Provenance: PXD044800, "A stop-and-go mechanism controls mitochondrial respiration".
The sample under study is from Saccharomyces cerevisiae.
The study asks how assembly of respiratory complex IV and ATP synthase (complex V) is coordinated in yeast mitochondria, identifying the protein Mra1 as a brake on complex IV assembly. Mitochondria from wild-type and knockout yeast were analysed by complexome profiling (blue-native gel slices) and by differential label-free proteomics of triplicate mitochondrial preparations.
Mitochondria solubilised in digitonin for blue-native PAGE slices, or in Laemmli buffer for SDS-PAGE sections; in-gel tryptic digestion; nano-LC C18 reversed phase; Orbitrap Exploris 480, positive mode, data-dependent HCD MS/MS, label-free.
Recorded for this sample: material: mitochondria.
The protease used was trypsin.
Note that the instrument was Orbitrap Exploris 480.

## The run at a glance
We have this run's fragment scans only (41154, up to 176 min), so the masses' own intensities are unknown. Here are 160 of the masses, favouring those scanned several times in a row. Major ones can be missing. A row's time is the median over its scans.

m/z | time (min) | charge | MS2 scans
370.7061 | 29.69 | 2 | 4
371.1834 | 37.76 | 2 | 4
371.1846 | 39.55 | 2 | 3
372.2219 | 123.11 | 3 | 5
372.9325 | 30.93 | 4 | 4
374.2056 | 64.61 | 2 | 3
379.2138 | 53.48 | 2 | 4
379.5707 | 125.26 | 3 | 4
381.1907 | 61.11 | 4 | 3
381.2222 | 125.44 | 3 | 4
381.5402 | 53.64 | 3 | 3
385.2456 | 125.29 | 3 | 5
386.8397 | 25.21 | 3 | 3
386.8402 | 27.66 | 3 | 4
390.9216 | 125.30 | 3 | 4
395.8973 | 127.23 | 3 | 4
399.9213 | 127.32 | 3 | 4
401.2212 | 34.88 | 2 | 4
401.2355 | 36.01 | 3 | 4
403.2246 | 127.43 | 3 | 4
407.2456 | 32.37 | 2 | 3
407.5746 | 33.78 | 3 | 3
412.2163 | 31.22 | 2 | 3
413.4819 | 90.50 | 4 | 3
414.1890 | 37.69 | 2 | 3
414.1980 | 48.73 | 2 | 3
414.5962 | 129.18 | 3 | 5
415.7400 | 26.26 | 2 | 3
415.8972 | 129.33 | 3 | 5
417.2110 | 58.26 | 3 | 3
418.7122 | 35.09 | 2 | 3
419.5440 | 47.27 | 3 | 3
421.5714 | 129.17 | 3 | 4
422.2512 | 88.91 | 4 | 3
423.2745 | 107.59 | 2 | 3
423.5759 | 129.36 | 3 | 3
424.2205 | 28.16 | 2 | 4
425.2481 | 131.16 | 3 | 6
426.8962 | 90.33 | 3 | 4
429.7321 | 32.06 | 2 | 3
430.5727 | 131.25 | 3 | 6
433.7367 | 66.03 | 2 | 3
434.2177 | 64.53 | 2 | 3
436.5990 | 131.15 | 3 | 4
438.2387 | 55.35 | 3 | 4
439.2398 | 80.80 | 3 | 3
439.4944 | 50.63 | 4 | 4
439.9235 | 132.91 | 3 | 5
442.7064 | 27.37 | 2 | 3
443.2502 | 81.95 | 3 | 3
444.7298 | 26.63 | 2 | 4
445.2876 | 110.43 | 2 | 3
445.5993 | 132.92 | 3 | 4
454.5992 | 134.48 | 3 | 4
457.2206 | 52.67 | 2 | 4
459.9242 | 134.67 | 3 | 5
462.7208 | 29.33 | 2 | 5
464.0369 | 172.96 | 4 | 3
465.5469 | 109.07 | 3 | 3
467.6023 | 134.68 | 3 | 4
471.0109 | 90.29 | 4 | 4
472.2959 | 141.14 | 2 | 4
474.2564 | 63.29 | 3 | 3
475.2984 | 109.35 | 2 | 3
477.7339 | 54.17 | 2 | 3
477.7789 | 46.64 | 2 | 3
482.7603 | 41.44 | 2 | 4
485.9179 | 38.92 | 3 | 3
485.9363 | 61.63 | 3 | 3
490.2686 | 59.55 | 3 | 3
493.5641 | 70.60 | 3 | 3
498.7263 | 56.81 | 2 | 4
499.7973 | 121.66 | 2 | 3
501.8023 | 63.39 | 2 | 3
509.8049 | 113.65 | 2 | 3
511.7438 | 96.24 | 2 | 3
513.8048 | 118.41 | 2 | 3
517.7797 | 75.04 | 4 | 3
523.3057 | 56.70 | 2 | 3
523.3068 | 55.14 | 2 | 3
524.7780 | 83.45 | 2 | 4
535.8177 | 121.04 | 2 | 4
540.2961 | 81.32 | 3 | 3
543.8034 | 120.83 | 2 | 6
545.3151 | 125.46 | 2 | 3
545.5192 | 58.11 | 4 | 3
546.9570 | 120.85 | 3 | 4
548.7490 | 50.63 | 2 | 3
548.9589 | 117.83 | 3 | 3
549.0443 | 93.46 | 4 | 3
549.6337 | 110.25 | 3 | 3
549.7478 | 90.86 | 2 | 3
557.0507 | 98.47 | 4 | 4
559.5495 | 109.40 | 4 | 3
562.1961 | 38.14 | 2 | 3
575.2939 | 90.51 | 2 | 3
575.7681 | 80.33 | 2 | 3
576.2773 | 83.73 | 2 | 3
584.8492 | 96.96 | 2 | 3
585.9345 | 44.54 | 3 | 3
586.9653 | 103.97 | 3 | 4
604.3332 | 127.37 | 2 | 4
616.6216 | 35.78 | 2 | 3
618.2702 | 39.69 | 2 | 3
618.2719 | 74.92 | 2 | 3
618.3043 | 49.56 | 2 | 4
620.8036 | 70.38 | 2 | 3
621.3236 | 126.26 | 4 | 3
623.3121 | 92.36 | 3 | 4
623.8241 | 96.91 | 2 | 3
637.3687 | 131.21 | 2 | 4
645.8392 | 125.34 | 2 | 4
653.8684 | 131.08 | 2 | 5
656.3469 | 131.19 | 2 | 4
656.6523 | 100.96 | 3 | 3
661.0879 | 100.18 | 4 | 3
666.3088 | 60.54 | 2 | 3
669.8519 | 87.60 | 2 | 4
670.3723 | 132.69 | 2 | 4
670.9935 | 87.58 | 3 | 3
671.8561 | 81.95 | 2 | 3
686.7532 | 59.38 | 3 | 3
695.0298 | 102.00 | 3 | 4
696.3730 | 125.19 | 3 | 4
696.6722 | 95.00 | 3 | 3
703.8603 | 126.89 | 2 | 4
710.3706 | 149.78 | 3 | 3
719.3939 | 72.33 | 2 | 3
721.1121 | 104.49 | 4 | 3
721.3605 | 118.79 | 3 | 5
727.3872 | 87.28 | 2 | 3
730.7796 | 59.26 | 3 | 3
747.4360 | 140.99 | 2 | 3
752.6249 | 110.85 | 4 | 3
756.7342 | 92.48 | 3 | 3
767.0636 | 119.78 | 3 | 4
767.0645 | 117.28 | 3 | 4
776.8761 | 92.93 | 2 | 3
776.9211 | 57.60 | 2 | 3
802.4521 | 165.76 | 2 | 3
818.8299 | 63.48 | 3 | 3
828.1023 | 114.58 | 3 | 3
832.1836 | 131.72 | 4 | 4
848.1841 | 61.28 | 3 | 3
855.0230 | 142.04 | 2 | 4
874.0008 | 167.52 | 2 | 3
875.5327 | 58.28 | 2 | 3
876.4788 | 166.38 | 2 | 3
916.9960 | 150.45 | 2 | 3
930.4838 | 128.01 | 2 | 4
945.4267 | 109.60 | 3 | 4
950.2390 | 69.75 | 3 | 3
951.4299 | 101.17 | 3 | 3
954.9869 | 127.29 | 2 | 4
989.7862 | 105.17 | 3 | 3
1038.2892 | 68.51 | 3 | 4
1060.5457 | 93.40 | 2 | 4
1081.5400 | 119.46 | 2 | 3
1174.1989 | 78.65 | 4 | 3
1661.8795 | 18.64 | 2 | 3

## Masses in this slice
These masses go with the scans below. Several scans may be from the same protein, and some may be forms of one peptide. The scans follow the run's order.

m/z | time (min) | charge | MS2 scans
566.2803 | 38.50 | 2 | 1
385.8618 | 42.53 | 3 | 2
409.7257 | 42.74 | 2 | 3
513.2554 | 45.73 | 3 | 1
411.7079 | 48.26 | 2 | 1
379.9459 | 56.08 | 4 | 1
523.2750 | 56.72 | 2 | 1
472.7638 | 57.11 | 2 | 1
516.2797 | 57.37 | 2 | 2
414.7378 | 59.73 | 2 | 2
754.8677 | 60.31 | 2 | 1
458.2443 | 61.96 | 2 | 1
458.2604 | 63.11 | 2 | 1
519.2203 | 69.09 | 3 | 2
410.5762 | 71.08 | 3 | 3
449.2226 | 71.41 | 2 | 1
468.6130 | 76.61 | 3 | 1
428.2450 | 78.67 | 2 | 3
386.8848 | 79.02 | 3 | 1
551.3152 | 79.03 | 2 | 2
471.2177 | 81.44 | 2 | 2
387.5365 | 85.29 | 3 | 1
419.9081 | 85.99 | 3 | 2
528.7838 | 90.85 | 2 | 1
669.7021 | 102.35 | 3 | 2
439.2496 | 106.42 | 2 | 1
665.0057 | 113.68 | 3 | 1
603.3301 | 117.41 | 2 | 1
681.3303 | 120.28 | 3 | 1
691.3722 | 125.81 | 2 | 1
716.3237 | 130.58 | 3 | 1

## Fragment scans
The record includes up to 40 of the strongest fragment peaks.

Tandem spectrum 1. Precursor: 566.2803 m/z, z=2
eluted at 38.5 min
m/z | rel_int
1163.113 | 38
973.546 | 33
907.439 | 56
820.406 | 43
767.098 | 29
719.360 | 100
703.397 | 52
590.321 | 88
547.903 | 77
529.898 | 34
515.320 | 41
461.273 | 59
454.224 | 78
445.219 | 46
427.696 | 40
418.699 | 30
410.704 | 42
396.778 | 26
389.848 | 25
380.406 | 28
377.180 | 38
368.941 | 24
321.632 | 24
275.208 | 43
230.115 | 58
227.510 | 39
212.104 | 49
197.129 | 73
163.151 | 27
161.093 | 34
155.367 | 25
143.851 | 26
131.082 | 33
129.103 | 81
Likeliest peptide: [Gln->pyro-Glu]-QISTEEGEKK (0.99)
Matched peaks: y(2) 275.208, y(4) 461.273, y(5) 590.321, y(6) 719.360, y(7) 820.406, y(7)²⁺ 410.704, y(8) 907.439, y(8)²⁺ 454.224, y(1)-H2O 129.103, y(8)-H2O²⁺ 445.219, a(2) 197.129

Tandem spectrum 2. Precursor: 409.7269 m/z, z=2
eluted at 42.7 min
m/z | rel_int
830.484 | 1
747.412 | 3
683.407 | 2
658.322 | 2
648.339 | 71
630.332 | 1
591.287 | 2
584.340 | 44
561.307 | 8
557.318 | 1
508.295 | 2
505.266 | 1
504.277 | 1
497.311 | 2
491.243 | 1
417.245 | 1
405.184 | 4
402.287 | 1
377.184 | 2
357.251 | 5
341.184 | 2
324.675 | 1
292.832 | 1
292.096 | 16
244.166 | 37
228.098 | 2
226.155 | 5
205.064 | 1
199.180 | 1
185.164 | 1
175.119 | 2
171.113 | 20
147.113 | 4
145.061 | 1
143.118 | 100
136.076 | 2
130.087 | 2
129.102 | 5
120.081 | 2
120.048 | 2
Likeliest peptide: AVSGM[Oxidation]LPK (0.99)
Matched peaks: y(1) 147.113, y(2) 244.166, y(3) 357.251, y(5) 561.307, y(6) 648.339, y(6)²⁺ 324.675, y(7) 747.412, b(2) 171.113, y(1)-H2O 129.102, y(1)-NH3 130.087, y(2)-H2O 226.155, y(5)-CH4SO 497.311, y(6)-CH4SO 584.340, y(6)-H2O 630.332, y(7)-CH4SO 683.407, a(2) 143.118, SG internal 145.061, GM[Oxidation] internal 205.064, SGM[Oxidation] internal 292.096, SGM[Oxidation]L internal 405.184

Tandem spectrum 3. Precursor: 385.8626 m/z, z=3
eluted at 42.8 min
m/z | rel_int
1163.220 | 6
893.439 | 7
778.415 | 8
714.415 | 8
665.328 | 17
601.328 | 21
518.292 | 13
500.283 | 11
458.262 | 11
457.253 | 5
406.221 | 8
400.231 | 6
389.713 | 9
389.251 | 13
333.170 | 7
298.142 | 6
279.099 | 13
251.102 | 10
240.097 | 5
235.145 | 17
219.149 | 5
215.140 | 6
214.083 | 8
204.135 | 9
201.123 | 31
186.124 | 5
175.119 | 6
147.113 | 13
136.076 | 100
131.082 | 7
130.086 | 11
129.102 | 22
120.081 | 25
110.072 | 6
Likeliest peptide: VYDLM[Oxidation]EK[Carbamidomethyl]GK (0.75)
Matched peaks: y(1) 147.113, y(2) 204.135, y(3) 389.251, y(4) 518.292, y(5) 665.328, y(5)²⁺ 333.170, y(6) 778.415, y(6)²⁺ 389.713, y(7) 893.439, y(1)-H2O 129.102, y(1)-NH3 130.086, y(2)-H2O 186.124, y(4)-H2O 500.283, y(5)-CH4SO 601.328, y(6)-CH4SO 714.415, a(2) 235.145, YD-CO internal 251.102, YD internal 279.099, immonium Y 136.076

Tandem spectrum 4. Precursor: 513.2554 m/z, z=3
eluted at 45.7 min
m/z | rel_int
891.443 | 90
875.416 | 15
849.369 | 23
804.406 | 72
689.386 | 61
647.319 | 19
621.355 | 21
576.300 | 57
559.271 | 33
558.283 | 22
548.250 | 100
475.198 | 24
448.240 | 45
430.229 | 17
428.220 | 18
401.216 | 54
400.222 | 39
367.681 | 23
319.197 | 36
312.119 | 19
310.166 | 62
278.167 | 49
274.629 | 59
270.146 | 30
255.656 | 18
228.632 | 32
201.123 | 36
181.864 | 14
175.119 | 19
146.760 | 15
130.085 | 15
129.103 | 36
Likeliest peptide: TK[Carbamidomethyl]NM[Oxidation]VSDIQEATK (0.55) / [Carbamidomethyl]-TKNM[Oxidation]VSDIQEATK (0.20)
Matched peaks for the leading candidate: y(3) 319.197, y(4) 448.240, y(5) 576.300, y(6) 689.386, y(7) 804.406, y(8) 891.443, b(3) 401.216, b(4) 548.250, b(4)²⁺ 274.629, b(5) 647.319, b(6)²⁺ 367.681, y(1)-H2O 129.103, y(1)-NH3 130.085, y(4)-H2O 430.229, y(5)-H2O 558.283, y(5)-NH3 559.271, b(2)-NH3 270.146

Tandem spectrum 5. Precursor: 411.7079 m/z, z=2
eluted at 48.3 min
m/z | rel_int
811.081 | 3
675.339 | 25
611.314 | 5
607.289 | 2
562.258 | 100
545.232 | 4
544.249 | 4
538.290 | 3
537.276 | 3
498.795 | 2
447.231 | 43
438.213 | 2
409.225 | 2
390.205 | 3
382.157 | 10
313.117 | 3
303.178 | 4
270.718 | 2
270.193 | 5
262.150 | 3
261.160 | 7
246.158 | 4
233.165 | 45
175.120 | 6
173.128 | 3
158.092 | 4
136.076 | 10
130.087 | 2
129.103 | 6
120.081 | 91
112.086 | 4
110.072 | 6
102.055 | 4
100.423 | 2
Likeliest peptide: FLDGSAGR (0.99)
Matched peaks: y(1) 175.120, y(3) 303.178, y(4) 390.205, y(5) 447.231, y(6) 562.258, y(7) 675.339, b(2) 261.160, y(1)-NH3 158.092, y(6)-H2O 544.249, y(6)-NH3 545.232, a(2) 233.165, immonium R-NH3 112.086, immonium F 120.081

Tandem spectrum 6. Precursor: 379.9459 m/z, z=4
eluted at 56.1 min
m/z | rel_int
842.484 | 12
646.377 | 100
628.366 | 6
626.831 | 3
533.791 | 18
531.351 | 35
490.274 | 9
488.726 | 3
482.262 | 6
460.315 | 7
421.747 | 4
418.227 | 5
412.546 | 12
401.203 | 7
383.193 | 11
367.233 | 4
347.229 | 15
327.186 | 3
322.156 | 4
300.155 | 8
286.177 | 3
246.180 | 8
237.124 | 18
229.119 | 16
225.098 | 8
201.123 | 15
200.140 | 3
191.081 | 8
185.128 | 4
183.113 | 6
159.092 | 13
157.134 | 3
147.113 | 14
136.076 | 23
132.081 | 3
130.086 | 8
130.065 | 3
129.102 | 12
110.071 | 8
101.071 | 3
Likeliest peptide: TYWSHSGRPGQLK (0.90)
Matched peaks: y(1) 147.113, y(8) 842.484, y(8)²⁺ 421.747, y(9)²⁺ 490.274, y(9)³⁺ 327.186, y(10)²⁺ 533.791, y(11)²⁺ 626.831, y(11)³⁺ 418.227, y(1)-H2O 129.102, y(1)-NH3 130.086, a(2) 237.124, immonium Q 101.071, immonium H 110.071, immonium Y 136.076, immonium W 159.092
Likely also present: IDAITVK (2+, m/z 380.23): b(2) 229.119, y(2) 246.180, b(3) 300.155, y(3) 347.229, y(4) 460.315, y(5) 531.351, y(6) 646.377

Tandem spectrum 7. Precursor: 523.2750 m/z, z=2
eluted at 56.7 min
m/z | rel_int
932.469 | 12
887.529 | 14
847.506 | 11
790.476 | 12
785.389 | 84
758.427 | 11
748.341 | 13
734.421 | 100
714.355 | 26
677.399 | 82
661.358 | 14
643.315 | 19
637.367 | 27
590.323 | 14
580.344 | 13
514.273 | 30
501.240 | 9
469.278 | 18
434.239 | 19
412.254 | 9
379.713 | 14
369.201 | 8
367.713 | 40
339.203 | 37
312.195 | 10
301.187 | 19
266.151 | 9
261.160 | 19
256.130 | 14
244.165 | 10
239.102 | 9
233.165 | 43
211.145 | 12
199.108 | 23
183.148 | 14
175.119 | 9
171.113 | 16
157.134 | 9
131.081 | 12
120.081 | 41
Likeliest peptide: FLAAEGPNAR (0.99)
Matched peaks: y(1) 175.119, y(5) 514.273, y(6) 643.315, y(7) 714.355, y(8) 785.389, b(2) 261.160, a(2) 233.165, immonium F 120.081

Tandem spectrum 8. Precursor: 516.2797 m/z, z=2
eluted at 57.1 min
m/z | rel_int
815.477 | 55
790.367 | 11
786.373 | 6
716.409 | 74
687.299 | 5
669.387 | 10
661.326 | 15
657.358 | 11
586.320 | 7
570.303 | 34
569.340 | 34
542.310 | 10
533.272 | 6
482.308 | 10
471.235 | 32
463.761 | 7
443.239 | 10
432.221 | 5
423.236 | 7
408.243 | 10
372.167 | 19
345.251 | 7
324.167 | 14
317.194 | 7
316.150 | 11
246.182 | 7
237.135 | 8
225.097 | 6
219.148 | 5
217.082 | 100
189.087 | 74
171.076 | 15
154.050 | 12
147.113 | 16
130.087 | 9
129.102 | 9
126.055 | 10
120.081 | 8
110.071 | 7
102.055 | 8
Likeliest peptide: SEVFSHVVK (0.99)
Matched peaks: y(1) 147.113, y(2) 246.182, y(3) 345.251, y(4) 482.308, y(5) 569.340, y(6) 716.409, y(7) 815.477, y(7)²⁺ 408.243, b(2) 217.082, b(3) 316.150, b(7) 786.373, y(1)-H2O 129.102, y(1)-NH3 130.087, y(8)-H2O²⁺ 463.761, a(2) 189.087, SH internal 225.097, HV internal 237.135, SHV internal 324.167, FSH internal 372.167, SHVV internal 423.236, VFSH internal 471.235, immonium E 102.055, immonium H 110.071, immonium F 120.081

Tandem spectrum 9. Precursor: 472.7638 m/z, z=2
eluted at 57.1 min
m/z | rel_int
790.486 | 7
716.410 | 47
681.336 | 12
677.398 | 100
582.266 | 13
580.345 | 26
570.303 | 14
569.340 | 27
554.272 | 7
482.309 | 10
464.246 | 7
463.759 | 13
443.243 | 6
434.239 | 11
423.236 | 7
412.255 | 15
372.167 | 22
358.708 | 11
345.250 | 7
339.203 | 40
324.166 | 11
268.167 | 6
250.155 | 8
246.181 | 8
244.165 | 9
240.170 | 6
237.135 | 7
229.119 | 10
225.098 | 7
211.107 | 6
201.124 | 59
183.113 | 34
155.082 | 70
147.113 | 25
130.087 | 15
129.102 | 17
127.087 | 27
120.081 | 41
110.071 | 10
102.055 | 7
Relative to scan 8, this peptide measures about 87.03 Da lighter. Shared peaks include that scan's y(1), y(2), y(3), y(4), y(5) and y(6). Moved by the same mass: that scan's b(3) to 229.119 (b(2) here).
Likeliest peptide: EVFSHVVK (0.99)
Matched peaks: y(1) 147.113, y(2) 246.181, y(3) 345.250, y(4) 482.309, y(5) 569.340, y(6) 716.410, y(6)²⁺ 358.708, b(2) 229.119, y(1)-H2O 129.102, y(1)-NH3 130.087, b(2)-H2O 211.107, b(5)-H2O 582.266, b(6)-H2O 681.336, a(1) 102.055, a(2) 201.124, prec-H2O²⁺ 463.759, prec-NH3²⁺ 464.246, SH internal 225.098, HV internal 237.135, SHV internal 324.166, FSH internal 372.167, SHVV internal 423.236, immonium H 110.071, immonium F 120.081

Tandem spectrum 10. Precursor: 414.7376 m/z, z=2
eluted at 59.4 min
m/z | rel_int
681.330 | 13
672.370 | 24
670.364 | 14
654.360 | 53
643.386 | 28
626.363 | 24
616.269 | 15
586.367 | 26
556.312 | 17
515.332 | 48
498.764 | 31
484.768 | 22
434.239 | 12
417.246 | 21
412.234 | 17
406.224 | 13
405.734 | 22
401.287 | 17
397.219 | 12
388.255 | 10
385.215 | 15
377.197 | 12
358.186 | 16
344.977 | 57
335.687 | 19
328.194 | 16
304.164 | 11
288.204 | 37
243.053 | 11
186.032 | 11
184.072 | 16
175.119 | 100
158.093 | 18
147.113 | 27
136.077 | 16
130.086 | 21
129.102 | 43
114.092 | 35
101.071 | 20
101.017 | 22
Likeliest peptide: unknown

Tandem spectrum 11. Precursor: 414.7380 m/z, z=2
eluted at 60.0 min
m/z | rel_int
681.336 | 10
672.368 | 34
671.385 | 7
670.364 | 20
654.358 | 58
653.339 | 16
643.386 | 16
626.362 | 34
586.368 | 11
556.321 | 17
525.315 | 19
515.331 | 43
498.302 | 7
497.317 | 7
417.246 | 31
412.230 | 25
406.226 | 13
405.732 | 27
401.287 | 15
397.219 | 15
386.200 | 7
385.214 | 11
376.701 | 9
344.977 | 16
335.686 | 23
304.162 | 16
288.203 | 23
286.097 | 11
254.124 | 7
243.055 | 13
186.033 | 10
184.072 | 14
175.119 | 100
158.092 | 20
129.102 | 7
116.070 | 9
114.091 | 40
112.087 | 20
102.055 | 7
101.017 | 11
Likeliest peptide: no peptide assigned

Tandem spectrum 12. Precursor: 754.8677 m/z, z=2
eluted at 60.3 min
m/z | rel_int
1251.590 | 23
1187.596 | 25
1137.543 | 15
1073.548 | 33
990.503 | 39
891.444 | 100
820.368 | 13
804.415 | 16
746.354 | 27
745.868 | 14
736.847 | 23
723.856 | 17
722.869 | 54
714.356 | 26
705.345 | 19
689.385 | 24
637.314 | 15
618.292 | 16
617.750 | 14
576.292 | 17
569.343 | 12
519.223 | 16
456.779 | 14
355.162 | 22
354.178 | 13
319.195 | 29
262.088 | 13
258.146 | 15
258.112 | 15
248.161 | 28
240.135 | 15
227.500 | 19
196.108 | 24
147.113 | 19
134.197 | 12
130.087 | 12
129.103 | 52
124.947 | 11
Likeliest peptide: [Formyl]-TKNM[Oxidation]VSDIQEATK (0.75) / TK[Formyl]NM[Oxidation]VSDIQEATK (0.10)
Matched peaks for the leading candidate: y(1) 147.113, y(2) 248.161, y(3) 319.195, y(5) 576.292, y(6) 689.385, y(7) 804.415, y(8) 891.444, y(9) 990.503, y(10) 1137.543, y(11) 1251.590, b(2) 258.146, b(4) 519.223, b(5) 618.292, y(1)-H2O 129.103, y(1)-NH3 130.087, y(10)-CH4SO 1073.548, y(11)-CH4SO 1187.596, b(2)-H2O 240.135, b(3)-H2O 354.178, b(3)-NH3 355.162, prec-CH4SO²⁺ 722.869, prec-H2O²⁺ 745.868, prec-NH3²⁺ 746.354, NM[Oxidation] internal 262.088

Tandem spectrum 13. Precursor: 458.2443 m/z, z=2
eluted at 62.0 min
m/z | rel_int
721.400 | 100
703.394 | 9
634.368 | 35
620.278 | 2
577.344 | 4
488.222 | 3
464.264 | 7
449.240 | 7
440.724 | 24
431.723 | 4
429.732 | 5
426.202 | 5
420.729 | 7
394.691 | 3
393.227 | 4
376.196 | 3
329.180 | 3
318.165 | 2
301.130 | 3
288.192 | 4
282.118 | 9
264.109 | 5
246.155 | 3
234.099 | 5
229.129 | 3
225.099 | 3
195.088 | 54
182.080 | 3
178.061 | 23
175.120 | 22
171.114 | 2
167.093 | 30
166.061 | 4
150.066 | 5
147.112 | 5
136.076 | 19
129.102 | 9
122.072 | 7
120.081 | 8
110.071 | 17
Likeliest peptide: GHSGLAFAR (0.99)
Matched peaks: y(1) 175.120, y(2) 246.155, y(3) 393.227, y(4) 464.264, y(5) 577.344, y(6) 634.368, y(7) 721.400, y(8)²⁺ 429.732, b(2) 195.088, b(3) 282.118, y(2)-NH3 229.129, y(3)-NH3 376.196, y(7)-H2O 703.394, y(8)-H2O²⁺ 420.729, b(3)-H2O 264.109, a(2) 167.093, prec-H2O²⁺ 449.240, GL internal 171.114, HS internal 225.099, SGLA internal 329.180, immonium H 110.071, immonium F 120.081

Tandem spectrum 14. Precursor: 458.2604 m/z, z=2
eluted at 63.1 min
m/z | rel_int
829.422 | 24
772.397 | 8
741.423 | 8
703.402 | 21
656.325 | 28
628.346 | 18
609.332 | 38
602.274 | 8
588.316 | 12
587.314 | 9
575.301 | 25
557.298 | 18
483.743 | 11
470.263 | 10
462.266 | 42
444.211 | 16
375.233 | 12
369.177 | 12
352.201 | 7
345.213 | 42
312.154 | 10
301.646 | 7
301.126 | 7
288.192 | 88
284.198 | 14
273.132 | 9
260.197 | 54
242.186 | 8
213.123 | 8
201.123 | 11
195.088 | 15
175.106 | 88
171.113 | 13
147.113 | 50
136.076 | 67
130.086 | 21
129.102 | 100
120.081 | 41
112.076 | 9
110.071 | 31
Likeliest peptide: [Formyl]-ALKEADLK (0.85)
Matched peaks: y(1) 147.113, y(2) 260.197, y(5) 575.301, y(6) 703.402, y(6)²⁺ 352.201, b(2) 213.123, b(4) 470.263, b(6) 656.325, y(1)-H2O 129.102, y(1)-NH3 130.086, y(2)-H2O 242.186, y(5)-H2O 557.298, KEAD internal 444.211

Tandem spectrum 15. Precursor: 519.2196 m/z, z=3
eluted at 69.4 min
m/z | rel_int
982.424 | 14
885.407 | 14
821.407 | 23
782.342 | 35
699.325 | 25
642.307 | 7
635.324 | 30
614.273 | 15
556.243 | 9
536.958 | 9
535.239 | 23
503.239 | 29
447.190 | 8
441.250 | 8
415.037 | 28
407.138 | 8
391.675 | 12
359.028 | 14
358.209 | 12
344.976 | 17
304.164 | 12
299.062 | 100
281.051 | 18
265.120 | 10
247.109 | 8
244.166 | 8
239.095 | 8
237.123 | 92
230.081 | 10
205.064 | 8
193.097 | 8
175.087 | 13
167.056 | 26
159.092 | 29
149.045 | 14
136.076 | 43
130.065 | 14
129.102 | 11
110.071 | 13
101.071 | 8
Likeliest peptide: LNWC[Carbamidomethyl]AEPEHDER (0.35)
Matched peaks: y(2) 304.164, y(4) 556.243, y(6) 782.342, y(6)²⁺ 391.675, y(8) 982.424, y(7)-H2O²⁺ 447.190, immonium H 110.071, immonium W 159.092

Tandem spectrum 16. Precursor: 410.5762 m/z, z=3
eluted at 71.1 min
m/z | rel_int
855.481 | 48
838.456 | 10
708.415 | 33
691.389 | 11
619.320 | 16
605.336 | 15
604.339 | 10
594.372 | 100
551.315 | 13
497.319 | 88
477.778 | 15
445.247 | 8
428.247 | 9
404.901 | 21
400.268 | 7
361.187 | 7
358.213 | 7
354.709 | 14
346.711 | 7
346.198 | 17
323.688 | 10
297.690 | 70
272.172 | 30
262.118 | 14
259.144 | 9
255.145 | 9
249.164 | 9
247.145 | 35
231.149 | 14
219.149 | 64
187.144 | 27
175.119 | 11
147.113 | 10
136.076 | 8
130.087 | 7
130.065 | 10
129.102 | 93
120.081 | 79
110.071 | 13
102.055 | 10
Likeliest peptide: KFVFNPPKPR (0.99)
Matched peaks: y(1) 175.119, y(2) 272.172, y(3) 400.268, y(4) 497.319, y(4)²⁺ 249.164, y(5) 594.372, y(5)²⁺ 297.690, y(6) 708.415, y(6)²⁺ 354.709, y(7) 855.481, y(7)²⁺ 428.247, y(8)²⁺ 477.778, y(9)²⁺ 551.315, y(2)-NH3 255.145, y(6)-NH3 691.389, y(6)-NH3²⁺ 346.198, y(7)-NH3 838.456, b(2)-NH3 259.144, b(3)-NH3 358.213, b(5)-NH3 619.320, prec-NH3³⁺ 404.901, FV-CO internal 219.149, FV internal 247.145, FN internal 262.118, VFN internal 361.187, immonium F 120.081

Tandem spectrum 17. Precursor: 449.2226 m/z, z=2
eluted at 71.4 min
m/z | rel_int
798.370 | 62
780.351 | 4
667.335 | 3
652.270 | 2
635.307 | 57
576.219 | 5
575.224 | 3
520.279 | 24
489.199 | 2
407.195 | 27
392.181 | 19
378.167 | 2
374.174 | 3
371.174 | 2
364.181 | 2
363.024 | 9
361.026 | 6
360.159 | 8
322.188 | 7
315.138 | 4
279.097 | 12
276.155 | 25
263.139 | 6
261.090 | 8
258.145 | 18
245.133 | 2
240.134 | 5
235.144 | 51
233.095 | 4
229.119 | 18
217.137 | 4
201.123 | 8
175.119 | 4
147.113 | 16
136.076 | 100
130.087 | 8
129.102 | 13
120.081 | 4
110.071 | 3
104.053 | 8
Likeliest peptide: VYDLMEK (0.99)
Matched peaks: y(1) 147.113, y(2) 276.155, y(3) 407.195, y(4) 520.279, y(5) 635.307, y(6) 798.370, b(2) 263.139, b(3) 378.167, y(1)-H2O 129.102, y(1)-NH3 130.087, y(2)-H2O 258.145, b(3)-H2O 360.159, a(2) 235.144, DL-CO internal 201.123, LM-CO internal 217.137, DL internal 229.119, ME-CO internal 233.095, LM internal 245.133, ME internal 261.090, YD internal 279.097, LME internal 374.174, YDL internal 392.181, DLME internal 489.199, immonium M 104.053, immonium Y 136.076

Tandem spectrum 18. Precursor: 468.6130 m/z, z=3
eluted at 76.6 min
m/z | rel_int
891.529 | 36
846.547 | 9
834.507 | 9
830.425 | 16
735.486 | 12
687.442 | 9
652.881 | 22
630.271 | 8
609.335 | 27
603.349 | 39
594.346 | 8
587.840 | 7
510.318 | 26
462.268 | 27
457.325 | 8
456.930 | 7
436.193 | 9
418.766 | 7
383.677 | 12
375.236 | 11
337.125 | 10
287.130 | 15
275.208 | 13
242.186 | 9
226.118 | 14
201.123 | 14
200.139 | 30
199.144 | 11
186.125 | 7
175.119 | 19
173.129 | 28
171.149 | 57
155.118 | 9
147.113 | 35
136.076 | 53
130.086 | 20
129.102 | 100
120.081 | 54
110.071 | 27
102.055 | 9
Likeliest peptide: VVADKGFGEILKK (0.99)
Matched peaks: y(1) 147.113, y(2) 275.208, y(6) 687.442, y(7) 834.507, y(8) 891.529, y(9)²⁺ 510.318, y(11)²⁺ 603.349, y(12)²⁺ 652.881, b(2) 199.144, y(1)-H2O 129.102, y(1)-NH3 130.086, y(11)-H2O²⁺ 594.346, a(2) 171.149, a(3) 242.186, KG internal 186.125, immonium E 102.055, immonium F 120.081

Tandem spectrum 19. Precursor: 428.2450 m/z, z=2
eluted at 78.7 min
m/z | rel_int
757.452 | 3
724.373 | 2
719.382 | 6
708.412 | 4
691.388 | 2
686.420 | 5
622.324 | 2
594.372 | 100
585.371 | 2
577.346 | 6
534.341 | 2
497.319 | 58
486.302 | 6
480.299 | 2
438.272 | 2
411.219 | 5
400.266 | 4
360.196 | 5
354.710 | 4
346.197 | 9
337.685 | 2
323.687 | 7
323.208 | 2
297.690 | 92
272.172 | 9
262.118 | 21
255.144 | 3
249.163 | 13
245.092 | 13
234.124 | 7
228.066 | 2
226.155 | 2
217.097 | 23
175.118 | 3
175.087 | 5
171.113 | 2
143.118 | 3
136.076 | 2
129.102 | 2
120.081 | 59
Relative to scan 16, the neutral mass is about 374.23 Da lighter. Recurring here: that scan's y(2), y(3), y(4), y(4)²⁺, y(5), y(5)²⁺, y(6) and y(6)²⁺.
Likeliest peptide: FNPPKPR (0.99)
Matched peaks: y(1) 175.118, y(2) 272.172, y(3) 400.266, y(4) 497.319, y(4)²⁺ 249.163, y(5) 594.372, y(5)²⁺ 297.690, y(6) 708.412, y(6)²⁺ 354.710, b(2) 262.118, y(2)-NH3 255.144, y(5)-NH3 577.346, y(6)-NH3 691.388, y(6)-NH3²⁺ 346.197, b(2)-NH3 245.092, a(2) 234.124, PK internal 226.155, PPK internal 323.208, immonium F 120.081

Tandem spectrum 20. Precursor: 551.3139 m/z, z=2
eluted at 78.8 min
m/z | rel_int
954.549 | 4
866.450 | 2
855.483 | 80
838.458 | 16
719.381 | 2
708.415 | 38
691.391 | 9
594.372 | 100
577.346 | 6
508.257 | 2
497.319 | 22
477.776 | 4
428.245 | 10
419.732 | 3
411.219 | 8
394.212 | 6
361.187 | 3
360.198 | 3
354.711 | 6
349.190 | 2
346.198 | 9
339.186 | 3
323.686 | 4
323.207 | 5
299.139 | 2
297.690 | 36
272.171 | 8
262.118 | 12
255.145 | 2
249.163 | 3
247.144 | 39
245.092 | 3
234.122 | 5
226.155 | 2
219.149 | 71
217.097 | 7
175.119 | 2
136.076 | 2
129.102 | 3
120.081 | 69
Compared with scan 16, this peptide measures about 128.09 Da lighter. Shared peaks include that scan's y(4)²⁺, y(5), y(5)²⁺, y(6), y(6)²⁺, y(7), y(7)²⁺ and y(8)²⁺.
Likeliest peptide: FVFNPPKPR (0.99)
Matched peaks: y(1) 175.119, y(2) 272.171, y(4) 497.319, y(4)²⁺ 249.163, y(5) 594.372, y(5)²⁺ 297.690, y(6) 708.415, y(6)²⁺ 354.711, y(7) 855.483, y(7)²⁺ 428.245, y(8) 954.549, y(8)²⁺ 477.776, b(2) 247.144, b(3) 394.212, b(4) 508.257, y(2)-NH3 255.145, y(5)-NH3 577.346, y(6)-NH3 691.391, y(6)-NH3²⁺ 346.198, y(7)-NH3 838.458, y(7)-NH3²⁺ 419.732, a(2) 219.149, PK internal 226.155, FN-CO internal 234.122, FN internal 262.118, PPK internal 323.207, VFN internal 361.187, immonium F 120.081

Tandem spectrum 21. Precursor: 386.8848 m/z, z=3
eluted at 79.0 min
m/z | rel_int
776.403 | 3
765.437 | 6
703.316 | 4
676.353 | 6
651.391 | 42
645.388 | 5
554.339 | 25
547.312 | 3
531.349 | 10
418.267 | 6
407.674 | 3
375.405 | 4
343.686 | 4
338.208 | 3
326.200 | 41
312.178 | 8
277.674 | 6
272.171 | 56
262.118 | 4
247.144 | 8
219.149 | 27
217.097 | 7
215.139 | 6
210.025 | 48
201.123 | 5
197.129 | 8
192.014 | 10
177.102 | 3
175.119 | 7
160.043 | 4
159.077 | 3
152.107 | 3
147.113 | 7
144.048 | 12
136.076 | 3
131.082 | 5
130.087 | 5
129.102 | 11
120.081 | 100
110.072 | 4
Compared with scan 20, this peptide measures about 57.02 Da heavier. Recurring here: scan 20's b(2), y(1) and y(2). Moved by the same mass, divided by the ion's charge: scan 20's y(4) to 554.339, y(4)²⁺ to 277.674, y(5) to 651.391, y(5)²⁺ to 326.200, y(6) to 765.437.
Likeliest peptide: FVFNPPK[Carbamidomethyl]PR (0.75)
Matched peaks: y(1) 175.119, y(2) 272.171, y(4) 554.339, y(4)²⁺ 277.674, y(5) 651.391, y(5)²⁺ 326.200, y(6) 765.437, b(2) 247.144, a(2) 219.149, FN internal 262.118, immonium F 120.081

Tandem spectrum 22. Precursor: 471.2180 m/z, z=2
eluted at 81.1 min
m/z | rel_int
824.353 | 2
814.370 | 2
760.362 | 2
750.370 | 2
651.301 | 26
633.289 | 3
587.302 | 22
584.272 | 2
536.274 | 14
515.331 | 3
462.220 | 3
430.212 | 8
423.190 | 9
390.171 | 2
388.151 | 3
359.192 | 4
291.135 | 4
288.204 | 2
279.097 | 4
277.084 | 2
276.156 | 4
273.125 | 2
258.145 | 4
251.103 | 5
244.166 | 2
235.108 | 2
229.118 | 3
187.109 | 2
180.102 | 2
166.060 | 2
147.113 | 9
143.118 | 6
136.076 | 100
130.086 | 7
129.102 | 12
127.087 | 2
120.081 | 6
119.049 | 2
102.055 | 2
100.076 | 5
Likeliest peptide: [Formyl]-VYDLM[Oxidation]EK (0.75)
Matched peaks: y(1) 147.113, y(2) 276.156, y(3) 423.190, y(4) 536.274, y(5) 651.301, y(6) 814.370, b(2) 291.135, y(1)-H2O 129.102, y(1)-NH3 130.086, y(2)-H2O 258.145, y(3)-CH4SO 359.192, y(5)-CH4SO 587.302, y(5)-H2O 633.289, y(6)-CH4SO 750.370, b(2)-H2O 273.125, b(3)-H2O 388.151, a(1) 100.076, prec-H2O²⁺ 462.220, DL internal 229.118, YD-CO internal 251.103, M[Oxidation]E internal 277.084, YD internal 279.097, LM[Oxidation]E internal 390.171, immonium E 102.055, immonium Y 136.076

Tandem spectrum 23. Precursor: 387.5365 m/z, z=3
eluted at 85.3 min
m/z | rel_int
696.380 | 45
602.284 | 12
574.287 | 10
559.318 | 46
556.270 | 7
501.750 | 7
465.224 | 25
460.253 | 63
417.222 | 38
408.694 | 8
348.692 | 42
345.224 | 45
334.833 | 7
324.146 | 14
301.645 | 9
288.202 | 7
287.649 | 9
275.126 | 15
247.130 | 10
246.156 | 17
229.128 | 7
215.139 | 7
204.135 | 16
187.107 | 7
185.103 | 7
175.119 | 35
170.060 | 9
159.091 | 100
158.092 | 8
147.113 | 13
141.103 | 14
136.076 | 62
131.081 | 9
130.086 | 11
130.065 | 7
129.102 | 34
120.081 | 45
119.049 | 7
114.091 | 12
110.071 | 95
Likeliest peptide: [Formyl]-LWHHVDVAR (0.85)
Matched peaks: y(1) 175.119, y(2) 246.156, y(3) 345.224, y(4) 460.253, y(5) 559.318, y(6) 696.380, y(6)²⁺ 348.692, y(7)²⁺ 417.222, b(3) 465.224, b(4) 602.284, b(4)²⁺ 301.645, b(6)²⁺ 408.694, y(1)-NH3 158.092, y(2)-NH3 229.128, y(8)-NH3²⁺ 501.750, a(1) 114.091, a(4) 574.287, HH-CO internal 247.130, HH internal 275.126, WH internal 324.146, immonium H 110.071, immonium W 159.091

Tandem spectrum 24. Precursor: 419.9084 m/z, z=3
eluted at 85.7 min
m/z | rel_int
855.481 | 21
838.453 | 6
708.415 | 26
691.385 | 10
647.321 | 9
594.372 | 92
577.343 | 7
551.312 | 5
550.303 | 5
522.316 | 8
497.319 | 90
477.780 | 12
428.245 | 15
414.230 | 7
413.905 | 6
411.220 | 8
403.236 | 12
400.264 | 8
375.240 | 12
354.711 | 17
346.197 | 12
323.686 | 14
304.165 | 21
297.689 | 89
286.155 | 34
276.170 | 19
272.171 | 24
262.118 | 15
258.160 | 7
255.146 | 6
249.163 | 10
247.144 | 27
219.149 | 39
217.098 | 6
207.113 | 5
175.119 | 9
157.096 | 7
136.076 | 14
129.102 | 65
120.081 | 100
Compared with scan 16, this peptide measures about 28.00 Da heavier. The peaks in common include scan 16's y(5), y(5)²⁺, y(6), y(6)²⁺, y(7), y(7)²⁺, y(8)²⁺ and y(9)²⁺.
Likeliest peptide: [Formyl]-KFVFNPPKPR (0.90)
Matched peaks: y(1) 175.119, y(2) 272.171, y(3) 400.264, y(4) 497.319, y(4)²⁺ 249.163, y(5) 594.372, y(5)²⁺ 297.689, y(6) 708.415, y(6)²⁺ 354.711, y(7) 855.481, y(7)²⁺ 428.245, y(8)²⁺ 477.780, y(9)²⁺ 551.312, b(1) 157.096, b(2) 304.165, b(3) 403.236, b(4) 550.303, y(2)-NH3 255.146, y(5)-NH3 577.343, y(6)-NH3 691.385, y(6)-NH3²⁺ 346.197, y(7)-NH3 838.453, b(2)-H2O 286.155, b(5)-NH3 647.321, a(1) 129.102, a(2) 276.170, a(3) 375.240, prec-H2O³⁺ 413.905, prec-NH3³⁺ 414.230, FV-CO internal 219.149, FV internal 247.144, FN internal 262.118, immonium F 120.081

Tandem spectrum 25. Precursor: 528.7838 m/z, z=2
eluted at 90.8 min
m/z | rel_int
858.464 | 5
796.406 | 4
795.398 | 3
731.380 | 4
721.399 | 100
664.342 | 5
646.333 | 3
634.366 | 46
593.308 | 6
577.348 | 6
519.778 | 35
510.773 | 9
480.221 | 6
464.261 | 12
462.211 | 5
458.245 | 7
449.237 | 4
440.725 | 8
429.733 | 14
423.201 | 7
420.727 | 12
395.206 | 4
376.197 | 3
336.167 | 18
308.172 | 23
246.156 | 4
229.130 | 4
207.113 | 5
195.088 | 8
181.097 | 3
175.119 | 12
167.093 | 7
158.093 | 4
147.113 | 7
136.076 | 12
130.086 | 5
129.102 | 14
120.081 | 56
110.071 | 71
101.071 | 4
Compared with scan 13, the neutral mass is about 141.08 Da heavier. The peaks in common include that scan's y(1), y(2), y(4), y(5), y(6), y(7) and y(8)²⁺. Shifted by that mass: scan 13's b(2) to 336.167 (b(3) here), b(3) to 423.201 (b(4) here).
Likeliest peptide: [Formyl]-IGHSGLAFAR (0.90)
Matched peaks: y(1) 175.119, y(2) 246.156, y(4) 464.261, y(5) 577.348, y(6) 634.366, y(7) 721.399, y(8) 858.464, y(8)²⁺ 429.733, y(9)²⁺ 458.245, b(3) 336.167, b(4) 423.201, b(5) 480.221, b(6) 593.308, b(7) 664.342, y(1)-NH3 158.093, y(2)-NH3 229.130, y(3)-NH3 376.197, y(8)-H2O²⁺ 420.727, y(9)-H2O²⁺ 449.237, b(2)-H2O 181.097, b(5)-H2O 462.211, b(7)-H2O 646.333, a(3) 308.172, a(4) 395.206, prec-H2O²⁺ 519.778, GH-CO internal 167.093, GH internal 195.088, immonium H 110.071, immonium F 120.081

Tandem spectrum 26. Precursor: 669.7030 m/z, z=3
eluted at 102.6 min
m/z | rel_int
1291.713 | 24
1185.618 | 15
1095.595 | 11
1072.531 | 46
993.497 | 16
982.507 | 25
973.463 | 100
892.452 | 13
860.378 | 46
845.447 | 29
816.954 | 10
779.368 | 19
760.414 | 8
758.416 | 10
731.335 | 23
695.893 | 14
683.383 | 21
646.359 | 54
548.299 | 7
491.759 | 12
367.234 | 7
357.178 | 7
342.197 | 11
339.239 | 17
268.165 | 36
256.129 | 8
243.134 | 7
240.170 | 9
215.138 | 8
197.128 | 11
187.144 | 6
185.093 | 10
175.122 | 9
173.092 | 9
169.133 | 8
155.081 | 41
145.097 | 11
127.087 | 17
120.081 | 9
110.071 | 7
Likeliest peptide: ATTTLEVPVLHSGQEVGIR (0.99)
Matched peaks: y(1) 175.122, y(7) 758.416, y(8) 845.447, y(9) 982.507, y(9)²⁺ 491.759, y(10) 1095.595, y(10)²⁺ 548.299, y(12) 1291.713, y(12)²⁺ 646.359, y(13)²⁺ 695.893, y(14)²⁺ 760.414, y(15)²⁺ 816.954, b(2) 173.092, y(6)-H2O 683.383, y(6)-H2O²⁺ 342.197, b(2)-H2O 155.081, b(3)-H2O 256.129, b(4)-H2O 357.178, a(2) 145.097, VP-CO internal 169.133, TL-CO internal 187.144, VP internal 197.128, TL internal 215.138, LE internal 243.134, immonium H 110.071

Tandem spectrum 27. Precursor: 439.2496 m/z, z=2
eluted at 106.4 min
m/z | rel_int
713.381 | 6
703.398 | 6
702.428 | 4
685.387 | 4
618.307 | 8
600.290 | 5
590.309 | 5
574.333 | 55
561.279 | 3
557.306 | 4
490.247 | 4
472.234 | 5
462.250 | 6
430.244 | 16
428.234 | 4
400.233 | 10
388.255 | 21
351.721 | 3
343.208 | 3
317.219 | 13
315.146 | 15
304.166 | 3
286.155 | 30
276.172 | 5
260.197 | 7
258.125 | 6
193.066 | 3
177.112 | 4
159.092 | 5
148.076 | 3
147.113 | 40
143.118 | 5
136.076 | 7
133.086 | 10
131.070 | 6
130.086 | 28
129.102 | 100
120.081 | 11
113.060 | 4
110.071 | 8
Likeliest peptide: [Formyl]-FKWAGIK (0.85)
Matched peaks: y(1) 147.113, y(2) 260.197, y(3) 317.219, y(4) 388.255, y(5) 574.333, y(6) 702.428, y(6)²⁺ 351.721, b(2) 304.166, b(3) 490.247, b(4) 561.279, b(5) 618.307, y(1)-H2O 129.102, y(1)-NH3 130.086, y(5)-NH3 557.306, y(6)-NH3²⁺ 343.208, b(2)-H2O 286.155, b(3)-H2O 472.234, b(5)-H2O 600.290, b(6)-H2O 713.381, a(1) 148.076, a(2) 276.172, a(3) 462.250, a(5) 590.309, prec-H2O²⁺ 430.244, WA internal 258.125, WAG internal 315.146, immonium F 120.081, immonium W 159.092

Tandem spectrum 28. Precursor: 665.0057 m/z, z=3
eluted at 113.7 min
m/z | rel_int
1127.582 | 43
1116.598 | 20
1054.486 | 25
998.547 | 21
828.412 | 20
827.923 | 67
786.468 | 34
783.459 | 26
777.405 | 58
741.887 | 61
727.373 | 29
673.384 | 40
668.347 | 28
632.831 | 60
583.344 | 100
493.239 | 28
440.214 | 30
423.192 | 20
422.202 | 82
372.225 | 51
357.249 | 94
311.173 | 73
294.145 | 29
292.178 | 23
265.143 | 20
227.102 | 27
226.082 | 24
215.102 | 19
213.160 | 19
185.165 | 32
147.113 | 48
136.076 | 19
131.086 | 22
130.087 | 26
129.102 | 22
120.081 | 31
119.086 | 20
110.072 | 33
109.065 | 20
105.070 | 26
Likeliest peptide: [Gln->pyro-Glu]-QNITAFAHEQSSIPEPLK (0.99)
Matched peaks: y(1) 147.113, y(3) 357.249, y(5) 583.344, y(5)²⁺ 292.178, y(7) 783.459, y(9) 998.547, y(10) 1127.582, y(11)²⁺ 632.831, y(12)²⁺ 668.347, y(13)²⁺ 741.887, y(14)²⁺ 777.405, y(15)²⁺ 827.923, b(2) 226.082, b(4) 440.214, y(1)-H2O 129.102, y(1)-NH3 130.087, b(4)-H2O 422.202, b(4)-NH3 423.192, b(5)-H2O 493.239, a(3) 311.173, PE internal 227.102, immonium H 110.072, immonium F 120.081

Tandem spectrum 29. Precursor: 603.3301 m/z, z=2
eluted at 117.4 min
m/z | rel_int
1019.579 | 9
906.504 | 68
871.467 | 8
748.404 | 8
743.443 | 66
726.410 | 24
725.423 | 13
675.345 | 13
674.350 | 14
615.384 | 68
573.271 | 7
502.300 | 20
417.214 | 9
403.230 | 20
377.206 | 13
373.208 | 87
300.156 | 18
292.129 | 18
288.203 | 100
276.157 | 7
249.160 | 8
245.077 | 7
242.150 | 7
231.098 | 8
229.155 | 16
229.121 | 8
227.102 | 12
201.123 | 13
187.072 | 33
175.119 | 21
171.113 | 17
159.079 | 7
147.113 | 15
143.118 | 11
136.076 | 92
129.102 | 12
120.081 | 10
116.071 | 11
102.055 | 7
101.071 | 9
Likeliest peptide: EGLYQLVDIR (0.99)
Matched peaks: y(1) 175.119, y(2) 288.203, y(3) 403.230, y(4) 502.300, y(5) 615.384, y(6) 743.443, y(7) 906.504, b(2) 187.072, b(3) 300.156, y(6)-NH3 726.410, b(5)-H2O 573.271, a(1) 102.055, a(2) 159.079, GL-CO internal 143.118, GL internal 171.113, DI-CO internal 201.123, DI internal 229.121, QL internal 242.150, YQ internal 292.129, immonium Q 101.071, immonium Y 136.076

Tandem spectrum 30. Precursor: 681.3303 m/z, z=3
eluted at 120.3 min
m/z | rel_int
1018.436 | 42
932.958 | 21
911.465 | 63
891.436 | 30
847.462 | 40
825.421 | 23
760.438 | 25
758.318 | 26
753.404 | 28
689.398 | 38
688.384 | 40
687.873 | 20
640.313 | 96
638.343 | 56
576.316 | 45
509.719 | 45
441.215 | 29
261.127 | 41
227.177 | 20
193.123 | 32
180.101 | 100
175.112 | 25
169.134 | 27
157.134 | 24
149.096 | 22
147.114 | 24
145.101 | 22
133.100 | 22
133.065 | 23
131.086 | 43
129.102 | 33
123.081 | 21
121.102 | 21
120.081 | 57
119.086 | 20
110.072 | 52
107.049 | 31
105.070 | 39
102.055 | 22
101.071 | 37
Likeliest peptide: IM[Oxidation]TFQHDEISAIAQM[Oxidation]FK (0.90)
Matched peaks: y(1) 147.114, y(3) 441.215, y(5) 640.313, y(6) 753.404, y(8) 911.465, y(15)²⁺ 891.436, b(2) 261.127, b(8) 1018.436, b(8)²⁺ 509.719, y(1)-H2O 129.102, y(5)-CH4SO 576.316, y(6)-CH4SO 689.398, y(7)-CH4SO 760.438, immonium Q 101.071, immonium E 102.055, immonium H 110.072, immonium F 120.081

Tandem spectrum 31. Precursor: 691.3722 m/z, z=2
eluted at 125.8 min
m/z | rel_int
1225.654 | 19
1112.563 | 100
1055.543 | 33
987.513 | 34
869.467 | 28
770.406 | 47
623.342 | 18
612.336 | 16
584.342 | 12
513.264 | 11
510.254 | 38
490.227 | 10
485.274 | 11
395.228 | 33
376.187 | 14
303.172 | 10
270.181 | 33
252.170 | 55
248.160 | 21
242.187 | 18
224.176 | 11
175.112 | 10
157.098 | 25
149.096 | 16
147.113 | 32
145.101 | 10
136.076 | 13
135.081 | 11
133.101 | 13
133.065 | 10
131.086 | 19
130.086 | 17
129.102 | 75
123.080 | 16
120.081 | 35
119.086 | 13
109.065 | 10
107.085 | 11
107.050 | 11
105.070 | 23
Likeliest peptide: [Formyl]-KLGGEVFIDFTK (0.90)
Matched peaks: y(1) 147.113, y(2) 248.160, y(3) 395.228, y(4) 510.254, y(5) 623.342, y(6) 770.406, y(7) 869.467, y(9) 1055.543, y(10) 1112.563, y(11) 1225.654, b(1) 157.098, b(2) 270.181, b(5) 513.264, b(6) 612.336, b(9) 987.513, y(1)-NH3 130.086, b(2)-H2O 252.170, a(1) 129.102, a(2) 242.187, a(5) 485.274, a(6) 584.342, EVF internal 376.187, immonium F 120.081

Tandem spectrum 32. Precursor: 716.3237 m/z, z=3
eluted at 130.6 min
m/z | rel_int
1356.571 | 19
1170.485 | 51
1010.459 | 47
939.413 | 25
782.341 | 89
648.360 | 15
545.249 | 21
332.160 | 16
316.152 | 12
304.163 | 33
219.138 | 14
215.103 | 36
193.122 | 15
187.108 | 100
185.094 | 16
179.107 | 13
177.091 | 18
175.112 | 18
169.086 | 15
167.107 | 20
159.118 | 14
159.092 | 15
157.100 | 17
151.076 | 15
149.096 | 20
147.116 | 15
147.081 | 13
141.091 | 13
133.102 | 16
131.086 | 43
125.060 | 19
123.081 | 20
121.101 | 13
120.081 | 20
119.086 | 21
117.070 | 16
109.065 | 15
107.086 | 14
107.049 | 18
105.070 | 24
Likeliest peptide: DVTTFLNWC[Carbamidomethyl]AE[Methyl]PE[Methyl]HDER (0.20) / DVTTFLNWC[Carbamidomethyl]AE[Methyl]PEHD[Methyl]ER (0.10) / DVTTFLNWC[Carbamidomethyl]AEPE[Methyl]HD[Methyl]ER (0.10)
Matched peaks for the leading candidate: y(2) 304.163, y(7) 939.413, y(8) 1010.459, y(9) 1170.485, y(10) 1356.571, b(2) 215.103, b(3) 316.152, a(2) 187.108, immonium F 120.081, immonium W 159.092

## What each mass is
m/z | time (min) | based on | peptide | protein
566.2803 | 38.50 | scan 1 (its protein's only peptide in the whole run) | [Gln->pyro-Glu]-QISTEEGEKK | YPT6 (rests on one peptide)
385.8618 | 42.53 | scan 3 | VYDLM[Oxidation]EK[Carbamidomethyl]GK (uncertain) | ADH3, if the peptide is right
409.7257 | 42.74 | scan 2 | AVSGM[Oxidation]LPK | MRPL23
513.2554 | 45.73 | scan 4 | TK[Carbamidomethyl]NM[Oxidation]VSDIQEATK (uncertain) | ADH3, if the peptide is right
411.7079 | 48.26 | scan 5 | FLDGSAGR | PEX11
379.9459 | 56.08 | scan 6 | TYWSHSGRPGQLK | MRPL23
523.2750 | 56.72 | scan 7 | FLAAEGPNAR | PEX2
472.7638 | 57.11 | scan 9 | EVFSHVVK | ADH3
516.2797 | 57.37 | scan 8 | SEVFSHVVK | ADH3
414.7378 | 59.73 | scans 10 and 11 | no label | -
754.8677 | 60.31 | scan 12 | [Formyl]-TKNM[Oxidation]VSDIQEATK (site uncertain) | ADH3
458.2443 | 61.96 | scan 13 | GHSGLAFAR | MRPL23
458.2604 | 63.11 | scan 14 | [Formyl]-ALKEADLK | ADH3
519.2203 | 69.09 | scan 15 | LNWC[Carbamidomethyl]AEPEHDER (only a guess) | CYT1, if the peptide is right
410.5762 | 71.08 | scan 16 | KFVFNPPKPR | CYT1
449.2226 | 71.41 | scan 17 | VYDLMEK | ADH3
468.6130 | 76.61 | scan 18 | VVADKGFGEILKK | MRPL23
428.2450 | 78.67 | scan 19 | FNPPKPR | CYT1
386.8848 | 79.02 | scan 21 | FVFNPPK[Carbamidomethyl]PR (uncertain) | CYT1, if the peptide is right
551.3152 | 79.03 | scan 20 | FVFNPPKPR | CYT1
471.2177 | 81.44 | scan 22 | [Formyl]-VYDLM[Oxidation]EK (uncertain) | ADH3, if the peptide is right
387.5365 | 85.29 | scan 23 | [Formyl]-LWHHVDVAR | MRPL23
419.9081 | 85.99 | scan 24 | [Formyl]-KFVFNPPKPR | CYT1
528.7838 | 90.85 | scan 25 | [Formyl]-IGHSGLAFAR | MRPL23
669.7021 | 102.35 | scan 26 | ATTTLEVPVLHSGQEVGIR | MMT2
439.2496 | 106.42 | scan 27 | [Formyl]-FKWAGIK | CYT1
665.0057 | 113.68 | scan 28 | [Gln->pyro-Glu]-QNITAFAHEQSSIPEPLK | MRPL23
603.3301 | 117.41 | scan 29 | EGLYQLVDIR | POM152
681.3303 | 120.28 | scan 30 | IM[Oxidation]TFQHDEISAIAQM[Oxidation]FK | MDM38
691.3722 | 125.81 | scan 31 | [Formyl]-KLGGEVFIDFTK | ADH3
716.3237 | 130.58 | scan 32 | DVTTFLNWC[Carbamidomethyl]AE[Methyl]PE[Methyl]HDER (only a guess) | CYT1, if the peptide is right

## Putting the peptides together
- Scans 2, 6, 13, 18, 23, 25 and 28: 7 peptides of Large ribosomal subunit protein uL13m (MRPL23, Q12487). These scans cover residues 5-23, 76-88, 95-115 and 138-155 of its 163 residues.
- Scans 8, 9, 12, 14, 17 and 31: 6 peptides of Alcohol dehydrogenase 3, mitochondrial (ADH3, P07246). These scans cover residues 189-196, 240-264, 306-314 and 356-362 of its 375 residues. Scans 3, 4 and 22 may belong here too.
- Scans 16, 19, 20, 24 and 27: 4 peptides of Cytochrome c1, heme protein, mitochondrial (CYT1, P07143). These scans cover residues 290-296 and 299-308 of its 309 residues. Scans 15, 21 and 32 may belong here too.